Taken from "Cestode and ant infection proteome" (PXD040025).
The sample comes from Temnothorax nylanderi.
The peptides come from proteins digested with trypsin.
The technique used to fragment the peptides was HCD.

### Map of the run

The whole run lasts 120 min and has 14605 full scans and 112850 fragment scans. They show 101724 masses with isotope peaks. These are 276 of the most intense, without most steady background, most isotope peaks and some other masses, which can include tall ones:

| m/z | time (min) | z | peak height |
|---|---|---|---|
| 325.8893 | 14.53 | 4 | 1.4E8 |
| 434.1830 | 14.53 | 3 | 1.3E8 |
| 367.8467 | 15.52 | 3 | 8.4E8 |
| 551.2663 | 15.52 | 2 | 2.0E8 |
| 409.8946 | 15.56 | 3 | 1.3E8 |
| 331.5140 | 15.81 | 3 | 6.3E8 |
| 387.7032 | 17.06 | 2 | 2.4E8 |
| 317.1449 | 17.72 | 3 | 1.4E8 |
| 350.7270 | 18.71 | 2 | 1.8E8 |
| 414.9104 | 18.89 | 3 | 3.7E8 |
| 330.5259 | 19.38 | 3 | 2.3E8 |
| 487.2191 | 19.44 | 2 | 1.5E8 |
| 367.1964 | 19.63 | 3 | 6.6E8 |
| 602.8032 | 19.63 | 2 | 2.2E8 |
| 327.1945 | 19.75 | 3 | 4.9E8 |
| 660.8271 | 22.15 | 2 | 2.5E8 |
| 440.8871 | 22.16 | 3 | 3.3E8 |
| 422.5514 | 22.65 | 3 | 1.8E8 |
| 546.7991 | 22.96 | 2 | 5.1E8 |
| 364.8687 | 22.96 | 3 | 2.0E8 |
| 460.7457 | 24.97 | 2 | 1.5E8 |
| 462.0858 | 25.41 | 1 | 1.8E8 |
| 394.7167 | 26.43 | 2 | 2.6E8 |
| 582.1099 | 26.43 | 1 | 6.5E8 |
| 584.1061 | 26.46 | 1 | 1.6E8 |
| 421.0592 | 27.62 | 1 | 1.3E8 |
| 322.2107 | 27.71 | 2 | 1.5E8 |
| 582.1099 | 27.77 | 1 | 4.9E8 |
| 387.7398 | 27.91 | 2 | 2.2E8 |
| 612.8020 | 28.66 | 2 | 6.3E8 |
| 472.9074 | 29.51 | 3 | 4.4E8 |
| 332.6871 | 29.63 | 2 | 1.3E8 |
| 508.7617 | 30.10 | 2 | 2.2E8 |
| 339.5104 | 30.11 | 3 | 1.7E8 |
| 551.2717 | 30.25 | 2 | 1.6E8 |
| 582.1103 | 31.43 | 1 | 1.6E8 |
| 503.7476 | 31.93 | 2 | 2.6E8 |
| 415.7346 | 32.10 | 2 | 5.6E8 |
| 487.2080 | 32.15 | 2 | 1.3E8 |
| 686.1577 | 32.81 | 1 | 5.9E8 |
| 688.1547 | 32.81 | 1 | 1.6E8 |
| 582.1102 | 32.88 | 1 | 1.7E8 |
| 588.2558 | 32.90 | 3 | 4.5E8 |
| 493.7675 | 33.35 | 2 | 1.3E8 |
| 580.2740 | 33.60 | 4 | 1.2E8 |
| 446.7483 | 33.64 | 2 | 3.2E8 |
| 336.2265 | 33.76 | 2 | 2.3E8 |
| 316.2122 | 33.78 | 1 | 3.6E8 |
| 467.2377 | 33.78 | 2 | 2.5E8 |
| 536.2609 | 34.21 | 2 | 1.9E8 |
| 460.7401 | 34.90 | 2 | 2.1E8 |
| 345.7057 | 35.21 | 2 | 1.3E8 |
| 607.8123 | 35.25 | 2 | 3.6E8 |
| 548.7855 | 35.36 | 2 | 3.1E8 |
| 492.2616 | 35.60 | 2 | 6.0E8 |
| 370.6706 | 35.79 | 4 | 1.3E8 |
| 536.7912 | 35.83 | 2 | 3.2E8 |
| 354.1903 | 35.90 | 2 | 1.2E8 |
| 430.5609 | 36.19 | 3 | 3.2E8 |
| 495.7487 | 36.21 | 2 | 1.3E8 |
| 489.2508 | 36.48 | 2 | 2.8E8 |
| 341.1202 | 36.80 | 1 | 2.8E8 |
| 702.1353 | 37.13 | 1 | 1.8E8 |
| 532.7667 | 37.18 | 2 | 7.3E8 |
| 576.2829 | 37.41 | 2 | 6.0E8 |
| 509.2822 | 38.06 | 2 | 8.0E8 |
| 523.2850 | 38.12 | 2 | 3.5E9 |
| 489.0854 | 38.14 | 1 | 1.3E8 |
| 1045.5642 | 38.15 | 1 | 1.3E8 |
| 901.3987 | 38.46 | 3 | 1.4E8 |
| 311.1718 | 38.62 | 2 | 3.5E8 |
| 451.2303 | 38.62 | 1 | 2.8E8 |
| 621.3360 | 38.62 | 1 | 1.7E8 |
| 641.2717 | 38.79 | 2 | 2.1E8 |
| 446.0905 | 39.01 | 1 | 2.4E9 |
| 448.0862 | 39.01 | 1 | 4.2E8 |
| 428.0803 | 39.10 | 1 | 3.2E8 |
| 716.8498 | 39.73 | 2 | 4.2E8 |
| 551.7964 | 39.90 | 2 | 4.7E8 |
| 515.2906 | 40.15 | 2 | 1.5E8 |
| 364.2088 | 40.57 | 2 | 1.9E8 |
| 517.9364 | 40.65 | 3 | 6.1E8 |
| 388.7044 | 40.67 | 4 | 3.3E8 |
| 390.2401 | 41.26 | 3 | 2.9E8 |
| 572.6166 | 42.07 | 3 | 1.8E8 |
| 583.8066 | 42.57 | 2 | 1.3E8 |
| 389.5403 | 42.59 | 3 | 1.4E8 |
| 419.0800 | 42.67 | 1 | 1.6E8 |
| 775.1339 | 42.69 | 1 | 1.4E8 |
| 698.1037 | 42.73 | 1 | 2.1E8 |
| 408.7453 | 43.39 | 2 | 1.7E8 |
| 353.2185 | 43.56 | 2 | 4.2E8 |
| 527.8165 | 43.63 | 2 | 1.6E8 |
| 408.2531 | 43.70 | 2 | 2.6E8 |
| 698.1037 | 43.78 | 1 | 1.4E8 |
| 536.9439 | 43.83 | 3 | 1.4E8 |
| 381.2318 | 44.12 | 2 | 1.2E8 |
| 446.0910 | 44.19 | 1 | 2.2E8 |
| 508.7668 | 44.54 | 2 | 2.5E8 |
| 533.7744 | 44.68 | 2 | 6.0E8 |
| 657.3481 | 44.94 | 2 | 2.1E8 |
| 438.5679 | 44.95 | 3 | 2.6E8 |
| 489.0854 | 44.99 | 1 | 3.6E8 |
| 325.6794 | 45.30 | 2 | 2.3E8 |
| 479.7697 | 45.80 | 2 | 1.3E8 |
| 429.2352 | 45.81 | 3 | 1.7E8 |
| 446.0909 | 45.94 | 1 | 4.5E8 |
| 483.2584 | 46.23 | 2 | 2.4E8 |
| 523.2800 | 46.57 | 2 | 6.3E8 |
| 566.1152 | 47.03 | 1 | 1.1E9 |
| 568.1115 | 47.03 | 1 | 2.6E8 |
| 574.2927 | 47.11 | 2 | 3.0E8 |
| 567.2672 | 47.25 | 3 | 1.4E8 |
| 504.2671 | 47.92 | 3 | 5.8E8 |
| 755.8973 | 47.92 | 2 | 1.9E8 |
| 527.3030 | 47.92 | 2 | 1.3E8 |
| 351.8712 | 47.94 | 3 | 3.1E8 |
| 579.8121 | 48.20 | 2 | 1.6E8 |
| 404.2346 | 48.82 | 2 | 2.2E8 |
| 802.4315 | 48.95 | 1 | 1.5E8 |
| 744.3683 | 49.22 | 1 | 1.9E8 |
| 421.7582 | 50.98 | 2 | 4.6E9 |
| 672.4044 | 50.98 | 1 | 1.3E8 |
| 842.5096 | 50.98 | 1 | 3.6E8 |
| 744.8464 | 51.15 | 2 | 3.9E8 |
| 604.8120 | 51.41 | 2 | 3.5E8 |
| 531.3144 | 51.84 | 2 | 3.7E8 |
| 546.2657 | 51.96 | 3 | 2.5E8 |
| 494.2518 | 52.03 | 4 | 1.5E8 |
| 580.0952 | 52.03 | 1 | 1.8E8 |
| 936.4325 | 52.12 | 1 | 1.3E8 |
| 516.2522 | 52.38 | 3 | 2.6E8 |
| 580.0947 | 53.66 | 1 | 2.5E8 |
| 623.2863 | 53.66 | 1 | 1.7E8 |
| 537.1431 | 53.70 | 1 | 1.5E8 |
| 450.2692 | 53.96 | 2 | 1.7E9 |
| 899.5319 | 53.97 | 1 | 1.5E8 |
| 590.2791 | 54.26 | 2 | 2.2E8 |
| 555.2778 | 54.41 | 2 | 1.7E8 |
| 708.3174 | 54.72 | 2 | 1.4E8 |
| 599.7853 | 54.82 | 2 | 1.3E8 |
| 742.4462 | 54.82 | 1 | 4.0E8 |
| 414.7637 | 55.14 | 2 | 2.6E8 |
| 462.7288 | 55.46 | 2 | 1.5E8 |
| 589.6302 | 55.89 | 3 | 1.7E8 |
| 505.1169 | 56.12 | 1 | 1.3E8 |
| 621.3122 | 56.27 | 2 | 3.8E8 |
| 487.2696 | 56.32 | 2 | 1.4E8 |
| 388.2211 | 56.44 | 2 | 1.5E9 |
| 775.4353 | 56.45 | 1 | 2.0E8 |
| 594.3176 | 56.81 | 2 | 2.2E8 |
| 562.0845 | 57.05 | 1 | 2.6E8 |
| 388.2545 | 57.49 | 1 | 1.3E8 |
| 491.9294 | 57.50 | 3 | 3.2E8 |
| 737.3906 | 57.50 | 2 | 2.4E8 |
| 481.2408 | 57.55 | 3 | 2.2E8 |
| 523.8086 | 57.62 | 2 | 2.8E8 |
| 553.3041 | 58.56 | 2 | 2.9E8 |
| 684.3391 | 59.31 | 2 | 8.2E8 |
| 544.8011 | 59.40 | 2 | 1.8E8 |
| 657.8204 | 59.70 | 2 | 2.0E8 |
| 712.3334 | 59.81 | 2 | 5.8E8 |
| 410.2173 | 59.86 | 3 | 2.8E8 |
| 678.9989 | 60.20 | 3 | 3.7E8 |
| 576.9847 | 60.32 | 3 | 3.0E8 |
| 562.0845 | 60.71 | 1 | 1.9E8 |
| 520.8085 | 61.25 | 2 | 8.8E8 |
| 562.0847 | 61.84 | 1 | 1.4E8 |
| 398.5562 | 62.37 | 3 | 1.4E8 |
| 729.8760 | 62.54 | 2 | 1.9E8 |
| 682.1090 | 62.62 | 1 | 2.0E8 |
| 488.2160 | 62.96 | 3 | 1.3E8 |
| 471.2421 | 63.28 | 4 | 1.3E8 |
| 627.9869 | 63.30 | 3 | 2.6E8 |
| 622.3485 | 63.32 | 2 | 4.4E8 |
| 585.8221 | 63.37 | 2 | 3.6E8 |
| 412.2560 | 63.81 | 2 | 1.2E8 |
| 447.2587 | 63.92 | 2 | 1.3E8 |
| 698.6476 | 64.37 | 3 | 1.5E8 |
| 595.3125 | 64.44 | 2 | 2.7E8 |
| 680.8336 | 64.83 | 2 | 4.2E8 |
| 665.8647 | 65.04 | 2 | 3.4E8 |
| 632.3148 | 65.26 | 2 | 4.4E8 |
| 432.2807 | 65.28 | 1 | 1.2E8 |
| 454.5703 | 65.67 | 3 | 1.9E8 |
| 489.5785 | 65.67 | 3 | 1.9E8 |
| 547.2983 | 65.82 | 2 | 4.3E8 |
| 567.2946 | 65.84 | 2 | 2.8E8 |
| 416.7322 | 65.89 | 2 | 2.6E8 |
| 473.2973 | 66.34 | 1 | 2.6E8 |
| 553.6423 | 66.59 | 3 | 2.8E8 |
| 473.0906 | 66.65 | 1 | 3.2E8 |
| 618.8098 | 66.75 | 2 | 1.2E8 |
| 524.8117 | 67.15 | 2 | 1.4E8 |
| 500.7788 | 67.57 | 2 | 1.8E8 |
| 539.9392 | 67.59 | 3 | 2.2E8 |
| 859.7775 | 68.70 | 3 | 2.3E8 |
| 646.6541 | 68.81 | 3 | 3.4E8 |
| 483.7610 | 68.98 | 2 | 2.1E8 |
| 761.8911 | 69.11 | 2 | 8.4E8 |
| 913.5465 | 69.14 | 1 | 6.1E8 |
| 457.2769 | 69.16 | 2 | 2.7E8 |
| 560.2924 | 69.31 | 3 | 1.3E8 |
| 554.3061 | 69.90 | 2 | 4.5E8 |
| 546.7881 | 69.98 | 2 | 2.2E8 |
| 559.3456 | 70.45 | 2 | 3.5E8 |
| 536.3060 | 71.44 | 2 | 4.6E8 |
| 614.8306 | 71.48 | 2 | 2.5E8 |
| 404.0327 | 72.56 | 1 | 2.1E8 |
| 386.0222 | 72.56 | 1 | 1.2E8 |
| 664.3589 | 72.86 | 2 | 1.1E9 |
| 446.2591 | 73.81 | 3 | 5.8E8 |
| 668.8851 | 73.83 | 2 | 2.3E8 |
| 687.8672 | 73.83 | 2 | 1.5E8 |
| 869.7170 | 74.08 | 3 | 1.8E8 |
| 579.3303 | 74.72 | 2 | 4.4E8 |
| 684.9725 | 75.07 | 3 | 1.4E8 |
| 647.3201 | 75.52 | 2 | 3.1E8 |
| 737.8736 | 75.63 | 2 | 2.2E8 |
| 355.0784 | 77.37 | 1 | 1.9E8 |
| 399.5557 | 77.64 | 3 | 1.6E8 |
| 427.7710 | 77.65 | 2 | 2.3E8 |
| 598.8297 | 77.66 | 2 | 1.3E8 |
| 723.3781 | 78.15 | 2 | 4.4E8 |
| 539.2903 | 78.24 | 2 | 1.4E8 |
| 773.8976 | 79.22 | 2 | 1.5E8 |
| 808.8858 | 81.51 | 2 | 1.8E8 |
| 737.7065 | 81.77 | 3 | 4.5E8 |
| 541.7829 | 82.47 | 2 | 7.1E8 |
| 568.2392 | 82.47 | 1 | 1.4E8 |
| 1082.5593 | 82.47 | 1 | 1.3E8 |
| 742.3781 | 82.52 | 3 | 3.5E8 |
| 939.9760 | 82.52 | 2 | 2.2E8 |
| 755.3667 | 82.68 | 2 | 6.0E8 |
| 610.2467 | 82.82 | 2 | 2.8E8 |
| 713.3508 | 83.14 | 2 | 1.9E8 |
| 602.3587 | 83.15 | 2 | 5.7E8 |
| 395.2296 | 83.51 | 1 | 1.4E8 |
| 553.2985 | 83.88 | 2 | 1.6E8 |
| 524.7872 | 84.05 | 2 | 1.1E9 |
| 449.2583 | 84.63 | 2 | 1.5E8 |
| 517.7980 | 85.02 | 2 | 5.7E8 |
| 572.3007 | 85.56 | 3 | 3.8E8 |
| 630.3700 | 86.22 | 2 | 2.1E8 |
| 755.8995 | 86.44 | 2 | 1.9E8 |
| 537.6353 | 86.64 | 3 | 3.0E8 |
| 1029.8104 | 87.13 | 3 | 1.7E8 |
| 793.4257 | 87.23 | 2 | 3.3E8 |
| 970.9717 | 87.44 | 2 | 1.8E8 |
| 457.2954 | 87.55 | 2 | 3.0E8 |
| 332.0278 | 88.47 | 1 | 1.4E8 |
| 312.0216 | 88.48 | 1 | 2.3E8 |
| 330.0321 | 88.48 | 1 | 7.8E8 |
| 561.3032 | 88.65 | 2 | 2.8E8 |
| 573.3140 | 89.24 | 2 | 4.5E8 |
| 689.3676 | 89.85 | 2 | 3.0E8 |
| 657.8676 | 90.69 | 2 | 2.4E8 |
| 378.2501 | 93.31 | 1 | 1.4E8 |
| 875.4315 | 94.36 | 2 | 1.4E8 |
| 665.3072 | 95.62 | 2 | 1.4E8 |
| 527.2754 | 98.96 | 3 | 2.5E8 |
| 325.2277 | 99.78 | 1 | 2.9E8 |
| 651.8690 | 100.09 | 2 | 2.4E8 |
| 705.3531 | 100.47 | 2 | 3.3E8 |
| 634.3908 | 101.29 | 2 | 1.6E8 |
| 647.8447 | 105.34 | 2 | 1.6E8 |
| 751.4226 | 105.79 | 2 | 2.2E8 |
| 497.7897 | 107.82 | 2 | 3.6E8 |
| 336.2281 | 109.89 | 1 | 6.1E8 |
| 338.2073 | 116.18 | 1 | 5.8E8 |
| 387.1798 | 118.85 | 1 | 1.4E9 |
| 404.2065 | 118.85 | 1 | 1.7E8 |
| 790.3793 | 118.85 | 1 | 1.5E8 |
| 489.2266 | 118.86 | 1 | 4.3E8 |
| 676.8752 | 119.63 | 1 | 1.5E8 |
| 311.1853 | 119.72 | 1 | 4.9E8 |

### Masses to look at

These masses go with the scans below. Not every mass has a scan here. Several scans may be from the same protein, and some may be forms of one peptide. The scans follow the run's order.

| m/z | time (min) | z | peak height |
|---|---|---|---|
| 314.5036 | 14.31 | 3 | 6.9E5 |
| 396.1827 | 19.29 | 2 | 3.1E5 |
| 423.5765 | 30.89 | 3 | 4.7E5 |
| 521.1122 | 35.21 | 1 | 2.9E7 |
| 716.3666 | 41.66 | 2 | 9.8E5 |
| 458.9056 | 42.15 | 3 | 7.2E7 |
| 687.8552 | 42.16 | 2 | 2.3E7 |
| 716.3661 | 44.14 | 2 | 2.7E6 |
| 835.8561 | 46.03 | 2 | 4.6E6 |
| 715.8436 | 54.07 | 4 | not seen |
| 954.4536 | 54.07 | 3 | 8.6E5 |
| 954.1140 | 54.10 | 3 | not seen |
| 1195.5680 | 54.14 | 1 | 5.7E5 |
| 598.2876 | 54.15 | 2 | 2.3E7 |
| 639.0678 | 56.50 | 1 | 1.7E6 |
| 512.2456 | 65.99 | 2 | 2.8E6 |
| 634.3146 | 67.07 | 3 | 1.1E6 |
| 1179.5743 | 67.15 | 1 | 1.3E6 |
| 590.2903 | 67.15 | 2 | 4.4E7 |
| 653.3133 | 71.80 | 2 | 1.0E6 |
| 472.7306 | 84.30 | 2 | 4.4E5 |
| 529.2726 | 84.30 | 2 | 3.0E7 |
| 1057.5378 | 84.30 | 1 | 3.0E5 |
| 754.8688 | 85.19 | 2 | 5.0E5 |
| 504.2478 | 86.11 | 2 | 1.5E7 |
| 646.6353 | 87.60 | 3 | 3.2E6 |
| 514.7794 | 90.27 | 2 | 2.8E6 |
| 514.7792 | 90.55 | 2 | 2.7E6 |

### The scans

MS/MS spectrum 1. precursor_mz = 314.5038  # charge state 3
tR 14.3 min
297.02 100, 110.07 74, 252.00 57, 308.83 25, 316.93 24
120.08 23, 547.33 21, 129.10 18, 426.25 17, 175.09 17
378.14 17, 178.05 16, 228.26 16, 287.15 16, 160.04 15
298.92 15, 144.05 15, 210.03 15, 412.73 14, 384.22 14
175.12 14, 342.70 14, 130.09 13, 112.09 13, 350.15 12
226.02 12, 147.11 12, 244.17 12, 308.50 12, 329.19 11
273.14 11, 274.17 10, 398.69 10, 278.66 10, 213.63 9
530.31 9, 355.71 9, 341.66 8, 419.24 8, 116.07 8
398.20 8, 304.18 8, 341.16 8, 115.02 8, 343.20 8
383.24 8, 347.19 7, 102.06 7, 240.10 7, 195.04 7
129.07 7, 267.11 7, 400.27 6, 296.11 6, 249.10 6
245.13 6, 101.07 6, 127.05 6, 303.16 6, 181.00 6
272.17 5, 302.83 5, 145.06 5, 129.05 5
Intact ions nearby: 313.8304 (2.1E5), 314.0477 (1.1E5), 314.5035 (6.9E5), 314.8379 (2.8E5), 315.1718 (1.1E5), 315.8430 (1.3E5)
Fragment annotation: {"y1 +K": 147.11, "y2 +P": 244.17, "y3 +R": 400.27, "y4 +F": 547.33, "y4^2+": 274.17, "y5^2+ +H": 342.70, "b6^2+": 398.20, "y1-H2O": 129.10, "y1-NH3": 130.09, "y3-NH3": 383.24, "y4-NH3": 530.31, "b2-H2O": 240.10, "b3-NH3": 378.14, "b5-NH3^2+": 341.16, "a1": 101.07, "prec-H2O^3+": 308.50, "prec-NH3^3+": 308.83, "E immonium": 102.06, "H immonium": 110.07, "R-NH3 immonium": 112.09, "F immonium": 120.08}
Proposed peptides:
1. QEHFRPK (confident)
Source protein: Aminopeptidase N (DBV15_03903, A0A4S2KPJ3, Temnothorax longispinosus)

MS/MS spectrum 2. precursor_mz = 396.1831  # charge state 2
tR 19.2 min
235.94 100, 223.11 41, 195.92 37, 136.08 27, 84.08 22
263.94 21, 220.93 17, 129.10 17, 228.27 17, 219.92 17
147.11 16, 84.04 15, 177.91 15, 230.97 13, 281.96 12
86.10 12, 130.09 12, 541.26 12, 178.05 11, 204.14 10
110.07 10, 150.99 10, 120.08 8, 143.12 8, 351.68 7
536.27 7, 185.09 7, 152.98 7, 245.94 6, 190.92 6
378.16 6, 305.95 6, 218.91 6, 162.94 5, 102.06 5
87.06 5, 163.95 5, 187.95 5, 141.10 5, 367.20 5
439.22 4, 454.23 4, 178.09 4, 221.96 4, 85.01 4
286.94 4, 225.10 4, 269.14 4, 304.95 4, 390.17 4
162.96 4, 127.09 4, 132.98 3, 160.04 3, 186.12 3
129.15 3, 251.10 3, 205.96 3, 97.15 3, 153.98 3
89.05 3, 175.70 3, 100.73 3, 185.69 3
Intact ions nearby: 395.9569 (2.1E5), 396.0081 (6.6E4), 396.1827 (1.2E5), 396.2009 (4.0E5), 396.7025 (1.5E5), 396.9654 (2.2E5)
Fragment annotation: {"y1 +K": 147.11, "y2 +G": 204.14, "y3 +Y": 367.20, "y4 +S": 454.23, "y5 +S": 541.26, "b2 +SY": 251.10, "y1-H2O": 129.10, "y1-NH3": 130.09, "y2-H2O": 186.12, "a2": 223.11, "K-NH3 immonium": 84.08, "Y immonium": 136.08}
Proposed peptides:
1. SYSSYGK (leaning)
Source protein: Aminopeptidase N (DBV15_03903, A0A4S2KPJ3, Temnothorax longispinosus), if the peptide is right

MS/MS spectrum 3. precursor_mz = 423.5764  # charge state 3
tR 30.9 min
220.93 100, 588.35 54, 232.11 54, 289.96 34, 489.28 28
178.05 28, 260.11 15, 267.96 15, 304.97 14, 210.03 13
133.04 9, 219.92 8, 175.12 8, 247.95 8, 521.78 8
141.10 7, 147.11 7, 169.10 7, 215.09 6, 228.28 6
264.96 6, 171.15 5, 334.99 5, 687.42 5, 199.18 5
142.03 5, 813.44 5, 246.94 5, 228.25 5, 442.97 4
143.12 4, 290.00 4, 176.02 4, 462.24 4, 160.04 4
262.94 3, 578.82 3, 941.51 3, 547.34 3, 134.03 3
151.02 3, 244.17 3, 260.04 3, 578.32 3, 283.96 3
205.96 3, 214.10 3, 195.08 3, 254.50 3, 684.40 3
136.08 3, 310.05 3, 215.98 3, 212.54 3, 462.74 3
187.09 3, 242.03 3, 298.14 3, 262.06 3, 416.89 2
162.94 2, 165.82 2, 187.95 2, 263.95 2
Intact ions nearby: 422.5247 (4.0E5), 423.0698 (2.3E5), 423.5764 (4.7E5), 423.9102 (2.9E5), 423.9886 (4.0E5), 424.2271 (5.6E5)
Against scan 1, the neutral mass is about 327.22 Da heavier. Recurring here: that scan's y1, y2 and y4.
Fragment annotation: {"y1 +K": 147.11, "y2 +P": 244.17, "y4 +FR": 547.34, "y5 +H": 684.40, "y6 +E": 813.44, "y8^2+ +TQ": 521.78, "y9^2+ +L": 578.32, "y7-H2O^2+": 462.24, "y7-NH3^2+": 462.74, "a2": 199.18, "y9^2+ iso1": 578.82}
Proposed peptides:
1. ILTQEHFRPK (fairly confident)
Source protein: Aminopeptidase N (DBV15_03903, A0A4S2KPJ3, Temnothorax longispinosus)

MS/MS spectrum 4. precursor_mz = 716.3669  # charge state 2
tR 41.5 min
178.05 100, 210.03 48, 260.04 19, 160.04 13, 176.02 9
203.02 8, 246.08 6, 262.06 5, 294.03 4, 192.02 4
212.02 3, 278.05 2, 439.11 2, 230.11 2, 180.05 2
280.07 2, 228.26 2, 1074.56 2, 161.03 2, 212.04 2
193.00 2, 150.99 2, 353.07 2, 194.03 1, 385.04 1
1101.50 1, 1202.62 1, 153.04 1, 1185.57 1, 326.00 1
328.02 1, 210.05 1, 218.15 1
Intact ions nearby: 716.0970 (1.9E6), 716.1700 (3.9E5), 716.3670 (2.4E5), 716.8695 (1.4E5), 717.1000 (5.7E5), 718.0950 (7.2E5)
Fragment annotation: {"y2 +AK": 218.15, "y9": 1074.56, "y10 +Q": 1202.62, "b2 +TQ": 230.11, "b9": 1101.50}
Proposed peptides:
1. TQQSALH[+57.0215]YDIAK (doubtful)
2. TQQSALHYD[+57.0215]IAK (doubtful)
Source protein: Aminopeptidase N (DBV15_03903, A0A4S2KPJ3, Temnothorax longispinosus), if the peptide is right

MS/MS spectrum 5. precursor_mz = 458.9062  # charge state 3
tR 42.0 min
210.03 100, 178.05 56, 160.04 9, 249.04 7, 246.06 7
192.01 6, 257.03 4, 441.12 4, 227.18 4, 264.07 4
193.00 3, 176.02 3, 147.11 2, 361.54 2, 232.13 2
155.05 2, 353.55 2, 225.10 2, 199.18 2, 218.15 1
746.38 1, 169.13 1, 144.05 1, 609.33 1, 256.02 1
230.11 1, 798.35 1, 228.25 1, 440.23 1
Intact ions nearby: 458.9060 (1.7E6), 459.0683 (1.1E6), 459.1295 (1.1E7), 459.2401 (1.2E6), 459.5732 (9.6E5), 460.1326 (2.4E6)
Fragment annotation: {"y1 +K": 147.11, "y2 +A": 218.15, "y5 +YDI": 609.33, "y6 +H": 746.38, "b2 +TQ": 230.11}
Proposed peptides:
1. TQQSALHYDIAK (fairly confident)
Source protein: Aminopeptidase N (DBV15_03903, A0A4S2KPJ3, Temnothorax longispinosus)

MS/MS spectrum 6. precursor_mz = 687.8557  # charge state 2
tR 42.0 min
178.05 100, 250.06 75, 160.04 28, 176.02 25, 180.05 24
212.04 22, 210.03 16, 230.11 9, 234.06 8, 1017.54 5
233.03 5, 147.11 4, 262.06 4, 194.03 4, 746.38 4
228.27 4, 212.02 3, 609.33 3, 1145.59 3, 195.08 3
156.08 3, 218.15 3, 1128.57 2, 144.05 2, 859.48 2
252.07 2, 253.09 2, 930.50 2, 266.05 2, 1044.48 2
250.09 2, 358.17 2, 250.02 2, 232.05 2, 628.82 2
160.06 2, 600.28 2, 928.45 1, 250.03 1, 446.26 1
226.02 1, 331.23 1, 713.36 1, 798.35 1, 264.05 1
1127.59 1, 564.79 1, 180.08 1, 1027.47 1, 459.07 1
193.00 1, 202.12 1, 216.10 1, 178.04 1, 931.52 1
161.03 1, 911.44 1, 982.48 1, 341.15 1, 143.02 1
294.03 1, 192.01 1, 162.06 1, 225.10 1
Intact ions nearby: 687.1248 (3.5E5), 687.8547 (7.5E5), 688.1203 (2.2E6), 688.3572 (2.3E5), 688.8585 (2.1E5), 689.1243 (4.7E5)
The same neutral mass as scan 5, in a different charge state and at about the same time. The peaks in common include that scan's b2, y1, y2, y5 and y6.
Fragment annotation: {"y1 +K": 147.11, "y2 +A": 218.15, "y3 +I": 331.23, "y4 +D": 446.26, "y5 +Y": 609.33, "y6 +H": 746.38, "y7 +L": 859.48, "y8 +A": 930.50, "y9 +S": 1017.54, "y10 +Q": 1145.59, "b2 +TQ": 230.11, "b3 +Q": 358.17, "b9": 1044.48, "y10-H2O": 1127.59, "y10-NH3": 1128.57, "y10-NH3^2+": 564.79, "y11-NH3^2+": 628.82, "b3-NH3": 341.15, "b8-H2O": 911.44, "a2": 202.12}
Proposed peptides:
1. TQQSALHYDIAK (fairly confident)
Source protein: Aminopeptidase N (DBV15_03903, A0A4S2KPJ3, Temnothorax longispinosus)

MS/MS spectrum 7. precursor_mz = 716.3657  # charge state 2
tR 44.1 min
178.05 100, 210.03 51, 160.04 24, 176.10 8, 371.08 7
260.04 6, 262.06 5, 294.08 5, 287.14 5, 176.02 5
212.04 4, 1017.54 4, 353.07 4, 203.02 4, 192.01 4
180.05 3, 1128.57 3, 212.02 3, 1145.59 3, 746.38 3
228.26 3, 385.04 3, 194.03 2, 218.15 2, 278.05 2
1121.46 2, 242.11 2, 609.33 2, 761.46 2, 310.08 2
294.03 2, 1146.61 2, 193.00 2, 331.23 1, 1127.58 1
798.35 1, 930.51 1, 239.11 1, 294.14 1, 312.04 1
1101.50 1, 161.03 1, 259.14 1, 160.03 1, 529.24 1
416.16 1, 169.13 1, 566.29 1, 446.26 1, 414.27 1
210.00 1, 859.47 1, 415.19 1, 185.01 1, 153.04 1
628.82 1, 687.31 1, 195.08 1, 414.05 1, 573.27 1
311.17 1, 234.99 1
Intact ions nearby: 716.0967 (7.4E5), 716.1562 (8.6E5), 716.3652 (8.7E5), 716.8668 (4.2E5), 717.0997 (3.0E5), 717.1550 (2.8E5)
Fragment annotation: {"y2 +AK": 218.15, "y3 +I": 331.23, "y4 +D": 446.26, "y5 +Y": 609.33, "y6 +H": 746.38, "y7 +L": 859.47, "y8 +A": 930.51, "y9 +S": 1017.54, "y10 +Q": 1145.59, "b2 +[+57.0215]-TQ": 287.14, "b3 +Q": 415.19, "b5 +SA": 573.27, "b9": 1101.50, "y10-H2O": 1127.58, "y10-NH3": 1128.57, "y11-NH3^2+": 628.82, "a2": 259.14}
Proposed peptides:
1. [+57.0215]-TQQSALHYDIAK (doubtful)
Source protein: Aminopeptidase N (DBV15_03903, A0A4S2KPJ3, Temnothorax longispinosus), if the peptide is right

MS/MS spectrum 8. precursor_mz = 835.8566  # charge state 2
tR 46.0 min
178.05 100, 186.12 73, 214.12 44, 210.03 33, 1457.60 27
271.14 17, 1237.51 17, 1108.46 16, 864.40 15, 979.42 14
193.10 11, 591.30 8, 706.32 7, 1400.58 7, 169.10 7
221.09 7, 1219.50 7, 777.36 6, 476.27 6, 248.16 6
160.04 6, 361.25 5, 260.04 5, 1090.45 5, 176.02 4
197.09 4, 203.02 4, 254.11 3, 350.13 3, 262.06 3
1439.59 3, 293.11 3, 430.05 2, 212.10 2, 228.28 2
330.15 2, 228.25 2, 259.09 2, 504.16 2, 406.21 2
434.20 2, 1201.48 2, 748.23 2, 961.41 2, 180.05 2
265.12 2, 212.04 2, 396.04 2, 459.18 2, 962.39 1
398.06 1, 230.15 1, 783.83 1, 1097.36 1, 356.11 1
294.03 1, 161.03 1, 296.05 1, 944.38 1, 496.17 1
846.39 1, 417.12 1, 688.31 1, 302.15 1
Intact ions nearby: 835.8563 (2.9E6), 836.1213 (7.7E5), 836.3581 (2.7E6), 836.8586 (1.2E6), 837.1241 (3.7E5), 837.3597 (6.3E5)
Fragment annotation: {"y2 +TK": 248.16, "y3 +L": 361.25, "y4 +D": 476.27, "y5 +D": 591.30, "y6 +D": 706.32, "y7 +A": 777.36, "y8 +S": 864.40, "y9 +D": 979.42, "y10 +E": 1108.46, "y11 +E": 1237.51, "y12 +Y": 1400.58, "y13 +G": 1457.60, "b2 +NV": 214.12, "b3 +G": 271.14, "b4 +Y": 434.20, "y2-H2O": 230.15, "y6-H2O": 688.31, "y8-H2O": 846.39, "y9-H2O": 961.41, "y9-NH3": 962.39, "y10-H2O": 1090.45, "y11-H2O": 1219.50, "y13-H2O": 1439.59, "b2-NH3": 197.09, "b3-NH3": 254.11, "a2": 186.12, "a4": 406.21, "internal-GY-CO": 193.10, "internal-GY": 221.09, "internal-EE": 259.09, "internal-YE-CO": 265.12, "internal-YE": 293.11, "internal-GYE": 350.13, "internal-ADDD": 417.12}
Proposed peptides:
1. NVGYEEDSADDDLTK (confident)
Source protein: Aminopeptidase N (DBV15_03903, A0A4S2KPJ3, Temnothorax longispinosus)

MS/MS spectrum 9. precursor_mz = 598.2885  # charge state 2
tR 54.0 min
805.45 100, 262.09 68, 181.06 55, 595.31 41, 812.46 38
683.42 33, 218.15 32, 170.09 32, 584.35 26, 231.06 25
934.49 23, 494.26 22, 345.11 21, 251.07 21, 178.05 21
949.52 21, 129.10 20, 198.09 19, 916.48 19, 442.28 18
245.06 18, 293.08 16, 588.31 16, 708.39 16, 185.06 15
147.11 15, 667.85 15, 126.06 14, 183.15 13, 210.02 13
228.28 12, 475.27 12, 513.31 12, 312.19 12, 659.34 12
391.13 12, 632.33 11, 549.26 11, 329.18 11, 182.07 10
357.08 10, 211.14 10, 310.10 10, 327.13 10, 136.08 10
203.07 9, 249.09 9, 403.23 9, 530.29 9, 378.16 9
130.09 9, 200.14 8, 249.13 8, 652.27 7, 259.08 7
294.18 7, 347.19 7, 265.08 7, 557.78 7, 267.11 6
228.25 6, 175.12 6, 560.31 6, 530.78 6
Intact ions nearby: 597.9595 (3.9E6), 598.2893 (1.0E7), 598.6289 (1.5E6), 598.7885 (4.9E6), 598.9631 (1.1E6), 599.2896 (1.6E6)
Fragment annotation: {"y1 +K": 147.11, "y2 +A": 218.15, "y3 +E": 347.19, "y4 +F": 494.26, "y5 +T": 595.31, "y6 +I": 708.39, "y7 +P": 805.45, "y7^2+": 403.23, "y8 +E": 934.49, "b2 +NM[+15.9949]": 262.09, "b3 +E": 391.13, "y1-H2O": 129.10, "y1-NH3": 130.09, "y2-H2O": 200.14, "y3-H2O": 329.18, "y8-H2O": 916.48, "b2-CH4SO": 198.09, "b2-NH3": 245.06, "b3-CH4SO": 327.13, "internal-PIT-H2O": 294.18, "internal-PIT": 312.19, "internal-TFE": 378.16, "internal-PITFE": 588.31, "internal-PITFEA": 659.34}
Proposed peptides:
1. NM[+15.9949]EPITFEAK (confident)
Source protein: Aminopeptidase N (DBV15_03903, A0A4S2KPJ3, Temnothorax longispinosus)

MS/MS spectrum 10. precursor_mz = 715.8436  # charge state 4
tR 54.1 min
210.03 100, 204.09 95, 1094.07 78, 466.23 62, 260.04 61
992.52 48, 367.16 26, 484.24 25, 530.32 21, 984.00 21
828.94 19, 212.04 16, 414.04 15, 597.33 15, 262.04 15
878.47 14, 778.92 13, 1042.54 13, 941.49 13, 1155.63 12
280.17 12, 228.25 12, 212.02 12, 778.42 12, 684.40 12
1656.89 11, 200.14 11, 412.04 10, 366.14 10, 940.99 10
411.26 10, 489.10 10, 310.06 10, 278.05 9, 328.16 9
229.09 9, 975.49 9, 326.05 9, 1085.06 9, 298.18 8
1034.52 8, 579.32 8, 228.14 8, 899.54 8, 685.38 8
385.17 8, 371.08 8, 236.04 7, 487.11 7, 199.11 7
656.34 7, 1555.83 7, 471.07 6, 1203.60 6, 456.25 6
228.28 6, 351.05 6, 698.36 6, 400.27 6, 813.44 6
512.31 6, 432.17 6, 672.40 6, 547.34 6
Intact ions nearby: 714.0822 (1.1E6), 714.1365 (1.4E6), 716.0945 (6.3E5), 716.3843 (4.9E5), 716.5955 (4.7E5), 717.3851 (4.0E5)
Fragment annotation: {"y3 +RPK": 400.27, "y4 +F": 547.34, "y5 +H": 684.40, "y6 +E": 813.44, "y7 +Q": 941.49, "y8 +T": 1042.54, "y9 +L": 1155.63, "y11^2+ +TI": 685.38, "y13 +GE": 1555.83, "y13^2+": 778.42, "y14 +T": 1656.89, "y14^2+": 828.94, "y15^2+ +V": 878.47, "b2 +NN": 229.09, "b3 +V": 328.16, "HexNAc oxonium": 204.09, "HexHexNAc oxonium": 366.14, "Y0^2+": 992.52, "Y1^2+": 1094.07, "y13^2+ iso1": 778.92}
Proposed peptides:
1. NNVTGETILTQEHFRPK plus an N-glycan near 876 Da; its composition is open (fairly confident)
Source protein: Aminopeptidase N (DBV15_03903, A0A4S2KPJ3, Temnothorax longispinosus)

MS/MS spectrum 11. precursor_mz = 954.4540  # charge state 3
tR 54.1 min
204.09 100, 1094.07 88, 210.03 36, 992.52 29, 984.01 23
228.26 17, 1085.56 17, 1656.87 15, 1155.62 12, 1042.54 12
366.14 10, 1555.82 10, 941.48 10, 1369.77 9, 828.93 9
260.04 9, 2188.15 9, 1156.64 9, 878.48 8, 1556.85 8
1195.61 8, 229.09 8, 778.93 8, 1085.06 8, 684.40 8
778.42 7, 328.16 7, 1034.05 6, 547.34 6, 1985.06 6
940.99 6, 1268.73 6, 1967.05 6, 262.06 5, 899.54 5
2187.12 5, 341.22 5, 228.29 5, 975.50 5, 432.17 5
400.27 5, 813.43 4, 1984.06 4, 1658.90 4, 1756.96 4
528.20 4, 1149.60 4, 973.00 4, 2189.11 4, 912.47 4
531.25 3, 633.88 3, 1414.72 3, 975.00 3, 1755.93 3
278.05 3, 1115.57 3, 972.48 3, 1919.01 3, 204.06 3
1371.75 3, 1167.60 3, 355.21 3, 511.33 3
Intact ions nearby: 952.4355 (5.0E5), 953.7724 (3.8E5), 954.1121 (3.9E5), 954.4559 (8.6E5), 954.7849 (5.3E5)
Fragment annotation: {"y3 +RPK": 400.27, "y4 +F": 547.34, "y5 +H": 684.40, "y6 +E": 813.43, "y7 +Q": 941.48, "y8 +T": 1042.54, "y9 +L": 1155.62, "y10 +I": 1268.73, "y11 +T": 1369.77, "y13 +GE": 1555.82, "y13^2+": 778.42, "y14 +T": 1656.87, "y14^2+": 828.93, "y15 +V": 1755.93, "y15^2+": 878.48, "b2 +NN": 229.09, "b3 +V": 328.16, "HexNAc oxonium": 204.09, "HexHexNAc oxonium": 366.14, "Hex2HexNAc oxonium": 528.20, "Y0^2+": 992.52, "Y1^2+": 1094.07, "Y2^2+": 1195.61, "Y0": 1984.06, "Y1": 2187.12, "y13^2+ iso1": 778.93, "Y0 iso1": 1985.06}
Proposed peptides:
1. NNVTGETILTQEHFRPK carrying about 876 Da of N-glycan of unsettled composition, taking the precursor as the M+1 isotope peak (fairly confident)
Source protein: Aminopeptidase N (DBV15_03903, A0A4S2KPJ3, Temnothorax longispinosus)

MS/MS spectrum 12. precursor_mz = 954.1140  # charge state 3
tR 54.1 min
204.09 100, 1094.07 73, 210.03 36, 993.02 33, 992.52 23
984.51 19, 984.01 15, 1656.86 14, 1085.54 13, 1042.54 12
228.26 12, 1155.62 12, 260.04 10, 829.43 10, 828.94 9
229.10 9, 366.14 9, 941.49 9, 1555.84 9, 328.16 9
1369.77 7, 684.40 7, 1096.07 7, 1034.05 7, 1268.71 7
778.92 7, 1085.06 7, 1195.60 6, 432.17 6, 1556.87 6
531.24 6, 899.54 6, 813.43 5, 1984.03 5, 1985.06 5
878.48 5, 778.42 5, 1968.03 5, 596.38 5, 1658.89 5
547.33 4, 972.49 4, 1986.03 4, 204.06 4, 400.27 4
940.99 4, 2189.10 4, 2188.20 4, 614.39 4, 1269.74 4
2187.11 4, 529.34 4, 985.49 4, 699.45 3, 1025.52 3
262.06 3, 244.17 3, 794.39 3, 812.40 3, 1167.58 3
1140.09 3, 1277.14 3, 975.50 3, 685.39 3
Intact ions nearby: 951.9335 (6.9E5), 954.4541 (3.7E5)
Fragment annotation: {"y2 +PK": 244.17, "y3 +R": 400.27, "y4 +F": 547.33, "y5 +H": 684.40, "y6 +E": 813.43, "y7 +Q": 941.49, "y8 +T": 1042.54, "y9 +L": 1155.62, "y10 +I": 1268.71, "y11 +T": 1369.77, "y11^2+": 685.39, "y13 +GE": 1555.84, "y13^2+": 778.42, "y14 +T": 1656.86, "y14^2+": 828.94, "y15^2+ +V": 878.48, "b2 +NN": 229.10, "b3 +V": 328.16, "b10-H2O": 1025.52, "HexNAc oxonium": 204.09, "HexHexNAc oxonium": 366.14, "Y0^2+": 992.52, "Y1^2+": 1094.07, "Y2^2+": 1195.60, "Y0": 1984.03, "Y1": 2187.11, "y13^2+ iso1": 778.92, "Y0^2+ iso1": 993.02}
Proposed peptides:
1. NNVTGETILTQEHFRPK plus an N-glycan near 876 Da; its composition is open (fairly confident)
Source protein: Aminopeptidase N (DBV15_03903, A0A4S2KPJ3, Temnothorax longispinosus)

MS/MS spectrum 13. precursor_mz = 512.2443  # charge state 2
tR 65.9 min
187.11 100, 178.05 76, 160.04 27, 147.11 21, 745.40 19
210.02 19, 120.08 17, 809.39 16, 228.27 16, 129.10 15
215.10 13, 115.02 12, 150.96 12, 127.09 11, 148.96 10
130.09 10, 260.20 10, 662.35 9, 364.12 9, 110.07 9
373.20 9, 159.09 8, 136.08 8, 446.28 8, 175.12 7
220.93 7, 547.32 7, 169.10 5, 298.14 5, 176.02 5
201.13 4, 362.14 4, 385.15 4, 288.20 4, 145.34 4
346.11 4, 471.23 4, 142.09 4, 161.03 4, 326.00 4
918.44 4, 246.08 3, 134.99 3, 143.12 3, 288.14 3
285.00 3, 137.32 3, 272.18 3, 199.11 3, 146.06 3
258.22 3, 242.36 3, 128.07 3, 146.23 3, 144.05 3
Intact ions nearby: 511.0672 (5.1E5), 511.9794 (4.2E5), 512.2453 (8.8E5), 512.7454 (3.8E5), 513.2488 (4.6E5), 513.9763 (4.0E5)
Fragment annotation: {"y1 +K": 147.11, "y2 +L": 260.20, "y3 +W": 446.28, "y4 +T": 547.32, "y5 +D": 662.35, "y6 +M[+15.9949]": 809.39, "b2 +DV": 215.10, "b3 +M[+15.9949]": 362.14, "y1-H2O": 129.10, "y1-NH3": 130.09, "y6-CH4SO": 745.40, "b3-CH4SO": 298.14, "a2": 187.11, "internal-M[+15.9949]DT-H2O": 346.11, "internal-M[+15.9949]DT": 364.12, "W immonium": 159.09}
Proposed peptides:
1. DVM[+15.9949]DTWLK (confident)
Source protein: Aminopeptidase N (DBV15_03903, A0A4S2KPJ3, Temnothorax longispinosus)

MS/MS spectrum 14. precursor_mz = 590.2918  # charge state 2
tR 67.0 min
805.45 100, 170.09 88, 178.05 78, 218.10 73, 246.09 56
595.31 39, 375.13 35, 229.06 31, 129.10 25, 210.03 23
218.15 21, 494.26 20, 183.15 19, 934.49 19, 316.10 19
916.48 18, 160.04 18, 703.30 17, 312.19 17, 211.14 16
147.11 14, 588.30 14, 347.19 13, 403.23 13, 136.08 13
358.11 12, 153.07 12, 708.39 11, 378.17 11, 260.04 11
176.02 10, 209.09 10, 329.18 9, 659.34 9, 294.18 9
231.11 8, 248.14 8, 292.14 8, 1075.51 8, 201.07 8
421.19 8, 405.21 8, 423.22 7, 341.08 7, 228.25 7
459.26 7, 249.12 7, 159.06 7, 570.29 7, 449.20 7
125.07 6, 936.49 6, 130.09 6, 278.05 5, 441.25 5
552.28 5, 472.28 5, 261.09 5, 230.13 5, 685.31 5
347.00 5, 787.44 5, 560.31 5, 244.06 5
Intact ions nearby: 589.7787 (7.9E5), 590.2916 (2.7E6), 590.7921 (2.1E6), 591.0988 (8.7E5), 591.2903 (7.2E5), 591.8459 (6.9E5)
Against scan 9, this peptide measures about 15.99 Da lighter. The peaks in common include that scan's y2, y3, y4, y5, y6, y7, y7^2+ and y8. Moved by the same mass: scan 9's b2 to 246.09, b3 to 375.13.
Fragment annotation: {"y1 +K": 147.11, "y2 +A": 218.15, "y3 +E": 347.19, "y4 +F": 494.26, "y5 +T": 595.31, "y6 +I": 708.39, "y7 +P": 805.45, "y7^2+": 403.23, "y8 +E": 934.49, "b2 +NM": 246.09, "b3 +E": 375.13, "y1-H2O": 129.10, "y1-NH3": 130.09, "y3-H2O": 329.18, "y7-H2O": 787.44, "y8-H2O": 916.48, "b2-NH3": 229.06, "b3-NH3": 358.11, "a2": 218.10, "internal-PI-CO": 183.15, "internal-PI": 211.14, "internal-TF-H2O": 231.11, "internal-TF": 249.12, "internal-ME": 261.09, "internal-PIT-H2O": 294.18, "internal-PIT": 312.19, "internal-TFE": 378.17, "internal-TFEA": 449.20, "internal-PITF": 459.26, "internal-PITFE": 588.30, "internal-PITFEA": 659.34}
Proposed peptides:
1. NMEPITFEAK (confident)
Source protein: Aminopeptidase N (DBV15_03903, A0A4S2KPJ3, Temnothorax longispinosus)

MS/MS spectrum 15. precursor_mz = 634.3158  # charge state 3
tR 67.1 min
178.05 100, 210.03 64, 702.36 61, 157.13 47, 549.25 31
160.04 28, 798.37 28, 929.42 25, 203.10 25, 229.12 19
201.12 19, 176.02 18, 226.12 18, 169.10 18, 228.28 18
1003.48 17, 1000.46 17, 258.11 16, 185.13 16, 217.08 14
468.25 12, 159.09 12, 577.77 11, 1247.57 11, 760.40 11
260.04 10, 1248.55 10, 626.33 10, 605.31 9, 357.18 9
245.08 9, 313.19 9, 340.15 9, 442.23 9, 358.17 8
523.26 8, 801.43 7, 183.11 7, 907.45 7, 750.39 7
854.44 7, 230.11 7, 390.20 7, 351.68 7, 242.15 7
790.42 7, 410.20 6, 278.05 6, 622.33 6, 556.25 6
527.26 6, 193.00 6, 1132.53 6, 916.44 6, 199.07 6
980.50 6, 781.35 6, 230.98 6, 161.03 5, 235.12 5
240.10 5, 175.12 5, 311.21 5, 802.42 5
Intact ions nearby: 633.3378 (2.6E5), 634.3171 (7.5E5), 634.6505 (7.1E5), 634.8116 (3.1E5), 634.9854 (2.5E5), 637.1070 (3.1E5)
Fragment annotation: {"y4": 468.25, "y5 +H": 605.31, "y6 +P": 702.36, "y6^2+": 351.68, "y7 +V": 801.43, "y8 +D": 916.44, "y9 +S": 1003.48, "y10 +E": 1132.53, "y11 +D": 1247.57, "b2 +AL": 185.13, "b3 +Q": 313.19, "b4 +E": 442.23, "a2": 157.13, "internal-QEV": 357.18, "internal-PHSAY": 556.25}
Proposed peptides:
1. ALQEVLDESDVPHSAYK (confident)
Source protein: Aminopeptidase N (DBV15_03903, A0A4S2KPJ3, Temnothorax longispinosus)

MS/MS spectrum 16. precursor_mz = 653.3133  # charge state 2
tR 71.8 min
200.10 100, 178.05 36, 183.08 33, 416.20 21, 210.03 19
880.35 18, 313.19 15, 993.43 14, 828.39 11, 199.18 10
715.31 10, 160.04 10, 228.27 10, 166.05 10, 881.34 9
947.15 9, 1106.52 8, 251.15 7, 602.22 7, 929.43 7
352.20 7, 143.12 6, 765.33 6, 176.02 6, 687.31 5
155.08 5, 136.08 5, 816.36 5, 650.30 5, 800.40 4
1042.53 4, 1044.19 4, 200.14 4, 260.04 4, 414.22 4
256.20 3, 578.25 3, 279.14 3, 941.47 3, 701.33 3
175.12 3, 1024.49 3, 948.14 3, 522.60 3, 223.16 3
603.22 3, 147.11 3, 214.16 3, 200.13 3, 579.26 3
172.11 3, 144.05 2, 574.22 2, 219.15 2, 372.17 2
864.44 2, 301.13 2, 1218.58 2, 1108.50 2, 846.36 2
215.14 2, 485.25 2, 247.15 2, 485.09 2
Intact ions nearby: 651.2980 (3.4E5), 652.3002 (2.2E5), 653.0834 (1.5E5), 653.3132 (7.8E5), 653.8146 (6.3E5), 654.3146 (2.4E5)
Fragment annotation: {"y1 +M[+15.9949]": 166.05, "y2 +L": 279.14, "y3 +H": 416.20, "y4 +Y": 579.26, "y5 +A": 650.30, "y6 +D": 765.33, "y7 +D": 880.35, "y8 +I": 993.43, "y9 +I": 1106.52, "b2 +AQ": 200.10, "b3 +I": 313.19, "y2-CH4SO": 215.14, "y3-CH4SO": 352.20, "y7-CH4SO": 816.36, "y9-CH4SO": 1042.53, "b2-NH3": 183.08, "a2": 172.11, "internal-HL-CO": 223.16, "internal-HL": 251.15, "internal-YH": 301.13, "internal-AYH": 372.17, "internal-AYHL": 485.25, "Y immonium": 136.08}
Proposed peptides:
1. AQIIDDAYHLM[+15.9949] (confident)
Source protein: Aminopeptidase N (DBV15_03903, A0A4S2KPJ3, Temnothorax longispinosus)

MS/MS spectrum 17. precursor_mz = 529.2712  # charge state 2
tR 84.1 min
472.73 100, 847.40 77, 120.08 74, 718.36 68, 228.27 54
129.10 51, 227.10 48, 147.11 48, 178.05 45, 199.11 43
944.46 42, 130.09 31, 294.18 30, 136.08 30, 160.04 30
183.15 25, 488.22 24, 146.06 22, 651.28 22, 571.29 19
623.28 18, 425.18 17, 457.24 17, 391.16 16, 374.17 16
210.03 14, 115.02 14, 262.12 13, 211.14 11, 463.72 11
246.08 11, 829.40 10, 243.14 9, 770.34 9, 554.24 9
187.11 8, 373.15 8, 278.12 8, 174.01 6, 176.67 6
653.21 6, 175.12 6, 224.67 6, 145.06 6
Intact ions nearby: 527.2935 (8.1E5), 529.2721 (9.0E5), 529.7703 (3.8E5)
Fragment annotation: {"y1 +K": 147.11, "y2 +F": 294.18, "y3 +Y": 457.24, "y4 +N": 571.29, "y5 +F": 718.36, "y6 +E": 847.40, "y7 +P": 944.46, "y7^2+": 472.73, "b2 +LP": 211.14, "y1-H2O": 129.10, "y1-NH3": 130.09, "y7-H2O^2+": 463.72, "a2": 183.15, "internal-PE-CO": 199.11, "internal-PE": 227.10, "internal-FN": 262.12, "internal-NY": 278.12, "internal-EFN-H2O": 373.15, "internal-PEF": 374.17, "internal-EFN": 391.16, "internal-FNY": 425.18, "internal-PEFN": 488.22, "internal-PEFNY": 651.28, "F immonium": 120.08, "Y immonium": 136.08}
Proposed peptides:
1. LPEFNYFK (confident)
Source protein: Aminopeptidase N (DBV15_03903, A0A4S2KPJ3, Temnothorax longispinosus)

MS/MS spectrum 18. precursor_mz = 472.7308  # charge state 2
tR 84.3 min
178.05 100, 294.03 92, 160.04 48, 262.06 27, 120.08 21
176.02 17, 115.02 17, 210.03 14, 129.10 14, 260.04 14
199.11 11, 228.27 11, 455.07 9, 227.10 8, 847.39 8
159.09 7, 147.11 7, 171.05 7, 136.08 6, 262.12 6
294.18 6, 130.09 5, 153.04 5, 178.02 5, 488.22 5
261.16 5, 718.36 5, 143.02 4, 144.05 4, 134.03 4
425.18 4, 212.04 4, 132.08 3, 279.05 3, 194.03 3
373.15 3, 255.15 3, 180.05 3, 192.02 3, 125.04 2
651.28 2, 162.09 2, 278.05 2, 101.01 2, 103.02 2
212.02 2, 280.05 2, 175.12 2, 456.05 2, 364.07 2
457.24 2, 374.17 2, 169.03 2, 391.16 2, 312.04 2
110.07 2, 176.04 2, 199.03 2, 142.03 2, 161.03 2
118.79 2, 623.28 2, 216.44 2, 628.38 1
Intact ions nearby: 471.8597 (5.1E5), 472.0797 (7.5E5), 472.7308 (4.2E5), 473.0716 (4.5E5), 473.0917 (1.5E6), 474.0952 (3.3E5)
Compared with scan 17, the neutral mass is about 113.08 Da lighter. The two peak together, so the shorter may have broken off the longer in the ion source. Shared peaks include scan 17's y1, y2, y3, y5 and y6.
Fragment annotation: {"y1 +K": 147.11, "y2 +F": 294.18, "y3 +Y": 457.24, "y5 +FN": 718.36, "y6 +E": 847.39, "b2 +PE": 227.10, "b3 +F": 374.17, "b4 +N": 488.22, "b5 +Y": 651.28, "y1-H2O": 129.10, "y1-NH3": 130.09, "a2": 199.11, "a5": 623.28, "F immonium": 120.08, "Y immonium": 136.08}
Proposed peptides:
1. PEFNYFK (fairly confident)
Source protein: Aminopeptidase N (DBV15_03903, A0A4S2KPJ3, Temnothorax longispinosus)

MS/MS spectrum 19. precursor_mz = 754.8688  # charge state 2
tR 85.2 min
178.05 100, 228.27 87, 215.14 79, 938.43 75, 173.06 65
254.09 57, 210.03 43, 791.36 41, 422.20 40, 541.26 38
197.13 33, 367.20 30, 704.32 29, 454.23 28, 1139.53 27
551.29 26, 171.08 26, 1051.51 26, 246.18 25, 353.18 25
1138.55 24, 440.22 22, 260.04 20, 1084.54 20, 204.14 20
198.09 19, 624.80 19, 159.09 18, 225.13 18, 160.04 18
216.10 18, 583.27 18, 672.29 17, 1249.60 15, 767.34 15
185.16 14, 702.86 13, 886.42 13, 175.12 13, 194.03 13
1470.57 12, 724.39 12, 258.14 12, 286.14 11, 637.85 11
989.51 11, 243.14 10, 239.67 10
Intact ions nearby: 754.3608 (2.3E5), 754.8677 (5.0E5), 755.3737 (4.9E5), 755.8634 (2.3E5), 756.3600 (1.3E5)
Fragment annotation: {"y2 +GK": 204.14, "y3 +Y": 367.20, "y4 +S": 454.23, "y5 +S": 541.26, "y6 +Y": 704.32, "y7 +S": 791.36, "y8 +F": 938.43, "y9 +L": 1051.51, "y10 +S": 1138.55, "b2 +EI": 243.14, "y11-H2O^2+": 624.80, "b2-H2O": 225.13, "b3-H2O": 353.18, "b4-H2O": 440.22, "a2": 215.14}
Proposed peptides:
1. EIQSLFSYSSYGK (confident)
Source protein: Aminopeptidase N (DBV15_03903, A0A4S2KPJ3, Temnothorax longispinosus)

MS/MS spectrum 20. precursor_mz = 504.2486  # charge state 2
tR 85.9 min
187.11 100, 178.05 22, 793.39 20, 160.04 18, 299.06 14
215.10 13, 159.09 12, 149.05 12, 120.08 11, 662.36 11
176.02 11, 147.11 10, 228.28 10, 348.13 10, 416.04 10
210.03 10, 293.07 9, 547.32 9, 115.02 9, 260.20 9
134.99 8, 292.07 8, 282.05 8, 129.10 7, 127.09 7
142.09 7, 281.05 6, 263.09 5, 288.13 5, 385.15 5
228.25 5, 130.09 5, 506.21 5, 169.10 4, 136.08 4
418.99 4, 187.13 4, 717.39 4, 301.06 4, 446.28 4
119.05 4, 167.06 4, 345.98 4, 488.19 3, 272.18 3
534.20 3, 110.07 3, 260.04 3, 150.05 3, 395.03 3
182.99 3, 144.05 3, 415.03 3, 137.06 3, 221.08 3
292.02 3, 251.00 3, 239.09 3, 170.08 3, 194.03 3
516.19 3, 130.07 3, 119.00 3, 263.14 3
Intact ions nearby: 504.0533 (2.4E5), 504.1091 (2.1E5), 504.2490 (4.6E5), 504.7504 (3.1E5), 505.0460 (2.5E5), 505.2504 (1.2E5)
Compared with scan 13, the neutral mass is about 15.99 Da lighter. The peaks in common include that scan's b2, y1, y2, y3, y4 and y5. Moved by the same mass: scan 13's y6 to 793.39.
Fragment annotation: {"y1 +K": 147.11, "y2 +L": 260.20, "y3 +W": 446.28, "y4 +T": 547.32, "y5 +D": 662.36, "y6 +M": 793.39, "b2 +DV": 215.10, "y1-H2O": 129.10, "y1-NH3": 130.09, "a2": 187.11, "internal-MDT": 348.13, "internal-MDTW": 534.20, "W immonium": 159.09}
Proposed peptides:
1. DVMDTWLK (confident)
Source protein: Aminopeptidase N (DBV15_03903, A0A4S2KPJ3, Temnothorax longispinosus)

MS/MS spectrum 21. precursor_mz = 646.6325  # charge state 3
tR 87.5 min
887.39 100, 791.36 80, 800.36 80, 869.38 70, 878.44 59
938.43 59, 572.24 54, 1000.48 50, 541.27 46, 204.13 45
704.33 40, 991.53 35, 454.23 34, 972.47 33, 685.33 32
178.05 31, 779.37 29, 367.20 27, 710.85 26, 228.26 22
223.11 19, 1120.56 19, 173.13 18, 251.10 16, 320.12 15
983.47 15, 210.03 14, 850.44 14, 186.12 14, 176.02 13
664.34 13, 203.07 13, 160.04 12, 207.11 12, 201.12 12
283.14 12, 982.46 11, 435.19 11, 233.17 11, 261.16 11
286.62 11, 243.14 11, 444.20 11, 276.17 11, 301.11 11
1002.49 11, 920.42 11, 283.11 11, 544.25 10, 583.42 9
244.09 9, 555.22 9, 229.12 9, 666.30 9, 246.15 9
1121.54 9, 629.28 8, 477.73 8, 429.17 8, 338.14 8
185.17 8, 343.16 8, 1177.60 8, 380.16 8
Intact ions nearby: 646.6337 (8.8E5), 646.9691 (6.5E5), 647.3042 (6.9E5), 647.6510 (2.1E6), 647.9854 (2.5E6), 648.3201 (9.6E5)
Fragment annotation: {"y2 +GK": 204.13, "y3 +Y": 367.20, "y4 +S": 454.23, "y5 +S": 541.27, "y6 +Y": 704.33, "y7 +S": 791.36, "y8 +F": 938.43, "b4": 572.24, "b4^2+": 286.62, "b5 +I": 685.33, "b5^2+": 343.16, "b6 +D": 800.36, "b7 +S": 887.39, "b7^2+": 444.20, "b8 +L": 1000.48, "y2-H2O": 186.12, "y8-H2O": 920.42, "b4-NH3": 555.22, "b7-H2O": 869.38, "b7-H2O^2+": 435.19, "b8-H2O": 982.46, "a4": 544.25, "a8": 972.47, "internal-SL-CO": 173.13, "internal-SL": 201.12, "internal-DS": 203.07, "internal-SY-CO": 223.11, "internal-ID": 229.12, "internal-LF-CO": 233.17, "internal-EI": 243.14, "internal-SY": 251.10, "internal-LF": 261.16}
Proposed peptides:
1. [+43.0058]-NREEIDSLFSYSSYGK (leaning)
Source protein: Aminopeptidase N (DBV15_03903, A0A4S2KPJ3, Temnothorax longispinosus), if the peptide is right

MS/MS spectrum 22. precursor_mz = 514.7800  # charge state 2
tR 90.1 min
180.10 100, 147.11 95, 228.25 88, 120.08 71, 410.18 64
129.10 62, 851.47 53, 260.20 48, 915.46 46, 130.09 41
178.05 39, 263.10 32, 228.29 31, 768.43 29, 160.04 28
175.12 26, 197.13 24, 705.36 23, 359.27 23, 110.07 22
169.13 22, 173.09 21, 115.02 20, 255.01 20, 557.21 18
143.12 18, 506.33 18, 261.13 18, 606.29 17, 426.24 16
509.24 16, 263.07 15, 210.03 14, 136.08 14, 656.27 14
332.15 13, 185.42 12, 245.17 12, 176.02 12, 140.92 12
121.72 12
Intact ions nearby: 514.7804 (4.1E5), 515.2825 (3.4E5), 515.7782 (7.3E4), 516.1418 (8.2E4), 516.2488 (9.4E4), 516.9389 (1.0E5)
Fragment annotation: {"y1 +K": 147.11, "y2 +I": 260.20, "y3 +V": 359.27, "y4 +F": 506.33, "y6 +DF": 768.43, "y7 +M[+15.9949]": 915.46, "b2 +IM[+15.9949]": 261.13, "y1-H2O": 129.10, "y1-NH3": 130.09, "y7-CH4SO": 851.47, "b2-CH4SO": 197.13, "b5-CH4SO": 606.29, "b6-CH4SO": 705.36, "internal-DFFV": 509.24, "internal-M[+15.9949]DFF": 557.21, "F immonium": 120.08}
Proposed peptides:
1. IM[+15.9949]DFFVIK (confident)
Source protein: Aminopeptidase N (DBV15_03903, A0A4S2KPJ3, Temnothorax longispinosus)

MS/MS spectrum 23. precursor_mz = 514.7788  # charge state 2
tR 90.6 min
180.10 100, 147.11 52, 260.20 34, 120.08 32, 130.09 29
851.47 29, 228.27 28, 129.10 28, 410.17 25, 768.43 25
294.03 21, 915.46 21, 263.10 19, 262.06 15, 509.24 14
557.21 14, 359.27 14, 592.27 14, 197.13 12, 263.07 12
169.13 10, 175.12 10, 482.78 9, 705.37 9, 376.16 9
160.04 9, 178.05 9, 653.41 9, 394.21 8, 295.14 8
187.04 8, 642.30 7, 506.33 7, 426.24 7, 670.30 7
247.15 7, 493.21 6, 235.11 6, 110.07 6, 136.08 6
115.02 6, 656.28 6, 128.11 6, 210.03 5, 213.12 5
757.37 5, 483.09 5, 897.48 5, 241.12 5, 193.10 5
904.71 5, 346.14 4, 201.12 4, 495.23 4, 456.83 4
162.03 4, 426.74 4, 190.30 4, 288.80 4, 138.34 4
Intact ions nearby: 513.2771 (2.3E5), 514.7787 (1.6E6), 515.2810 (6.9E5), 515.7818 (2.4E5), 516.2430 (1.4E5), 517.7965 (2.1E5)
Same precursor as scan 22. The peaks in common include that scan's y1, y2, y3, y4, y6 and y7.
Fragment annotation: {"y1 +K": 147.11, "y2 +I": 260.20, "y3 +V": 359.27, "y4 +F": 506.33, "y5 +F": 653.41, "y6 +D": 768.43, "y7 +M[+15.9949]": 915.46, "b3 +IM[+15.9949]D": 376.16, "b5 +FF": 670.30, "y1-H2O": 129.10, "y1-NH3": 130.09, "y7-CH4SO": 851.47, "b2-CH4SO": 197.13, "b6-CH4SO": 705.37, "a5": 642.30, "prec-CH4SO^2+": 482.78, "internal-FFV": 394.21, "internal-DFFV": 509.24, "internal-M[+15.9949]DFF": 557.21, "F immonium": 120.08}
Proposed peptides:
1. IM[+15.9949]DFFVIK (confident)
Source protein: Aminopeptidase N (DBV15_03903, A0A4S2KPJ3, Temnothorax longispinosus)

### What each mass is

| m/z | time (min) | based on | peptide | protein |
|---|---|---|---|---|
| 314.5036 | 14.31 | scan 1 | QEHFRPK | Aminopeptidase N (A0A4S2KPJ3) |
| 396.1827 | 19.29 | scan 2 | SYSSYGK (uncertain) | Aminopeptidase N (A0A4S2KPJ3), if the peptide is right |
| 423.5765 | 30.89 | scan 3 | ILTQEHFRPK | Aminopeptidase N (A0A4S2KPJ3) |
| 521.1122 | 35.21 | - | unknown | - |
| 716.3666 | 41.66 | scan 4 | TQQSALH[+57.0215]YDIAK (only a guess) | Aminopeptidase N (A0A4S2KPJ3), if the peptide is right |
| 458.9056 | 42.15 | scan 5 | TQQSALHYDIAK | Aminopeptidase N (A0A4S2KPJ3) |
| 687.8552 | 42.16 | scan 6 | TQQSALHYDIAK | Aminopeptidase N (A0A4S2KPJ3) |
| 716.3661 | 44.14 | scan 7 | [+57.0215]-TQQSALHYDIAK (only a guess) | Aminopeptidase N (A0A4S2KPJ3), if the peptide is right |
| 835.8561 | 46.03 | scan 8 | NVGYEEDSADDDLTK | Aminopeptidase N (A0A4S2KPJ3) |
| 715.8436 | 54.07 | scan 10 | NNVTGETILTQEHFRPK with an N-glycan of about 876 Da, composition not settled | Aminopeptidase N (A0A4S2KPJ3) |
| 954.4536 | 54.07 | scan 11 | NNVTGETILTQEHFRPK with an N-glycan of about 876 Da, composition not settled, taking the precursor as the M+1 isotope peak | Aminopeptidase N (A0A4S2KPJ3) |
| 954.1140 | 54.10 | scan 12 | NNVTGETILTQEHFRPK with an N-glycan of about 876 Da, composition not settled | Aminopeptidase N (A0A4S2KPJ3) |
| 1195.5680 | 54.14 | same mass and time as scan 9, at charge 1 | NM[+15.9949]EPITFEAK | Aminopeptidase N (A0A4S2KPJ3) |
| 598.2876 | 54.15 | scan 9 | NM[+15.9949]EPITFEAK | Aminopeptidase N (A0A4S2KPJ3) |
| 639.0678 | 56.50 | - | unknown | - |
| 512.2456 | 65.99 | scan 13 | DVM[+15.9949]DTWLK | Aminopeptidase N (A0A4S2KPJ3) |
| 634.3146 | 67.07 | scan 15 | ALQEVLDESDVPHSAYK | Aminopeptidase N (A0A4S2KPJ3) |
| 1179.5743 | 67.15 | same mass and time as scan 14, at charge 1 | NMEPITFEAK | Aminopeptidase N (A0A4S2KPJ3) |
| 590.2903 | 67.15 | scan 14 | NMEPITFEAK | Aminopeptidase N (A0A4S2KPJ3) |
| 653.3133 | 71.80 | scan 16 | AQIIDDAYHLM[+15.9949] | Aminopeptidase N (A0A4S2KPJ3) |
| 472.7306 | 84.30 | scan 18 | PEFNYFK | Aminopeptidase N (A0A4S2KPJ3) |
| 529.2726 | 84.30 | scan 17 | LPEFNYFK | Aminopeptidase N (A0A4S2KPJ3) |
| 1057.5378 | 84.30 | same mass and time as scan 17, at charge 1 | LPEFNYFK | Aminopeptidase N (A0A4S2KPJ3) |
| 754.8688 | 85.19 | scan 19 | EIQSLFSYSSYGK | Aminopeptidase N (A0A4S2KPJ3) |
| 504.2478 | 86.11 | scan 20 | DVMDTWLK | Aminopeptidase N (A0A4S2KPJ3) |
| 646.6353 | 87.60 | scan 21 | [+43.0058]-NREEIDSLFSYSSYGK (uncertain) | Aminopeptidase N (A0A4S2KPJ3), if the peptide is right |
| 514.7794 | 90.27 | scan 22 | IM[+15.9949]DFFVIK | Aminopeptidase N (A0A4S2KPJ3) |
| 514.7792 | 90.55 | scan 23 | IM[+15.9949]DFFVIK | Aminopeptidase N (A0A4S2KPJ3) |

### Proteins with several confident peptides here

- Scans 1, 3, 5, 6, 8, 9, 10, 11, 12, 13, 14, 15, 16, 17, 18, 19, 20, 22 and 23: 13 peptides of Aminopeptidase N (DBV15_03903, A0A4S2KPJ3, Temnothorax longispinosus). These scans cover residues 2648-2660, 2783-2812, 2869-2885, 2888-2895, 2907-2923, 3016-3026, 3068-3075 and 3088-3102 of its 8862 residues. Scans 2, 4, 7 and 21 may belong here too.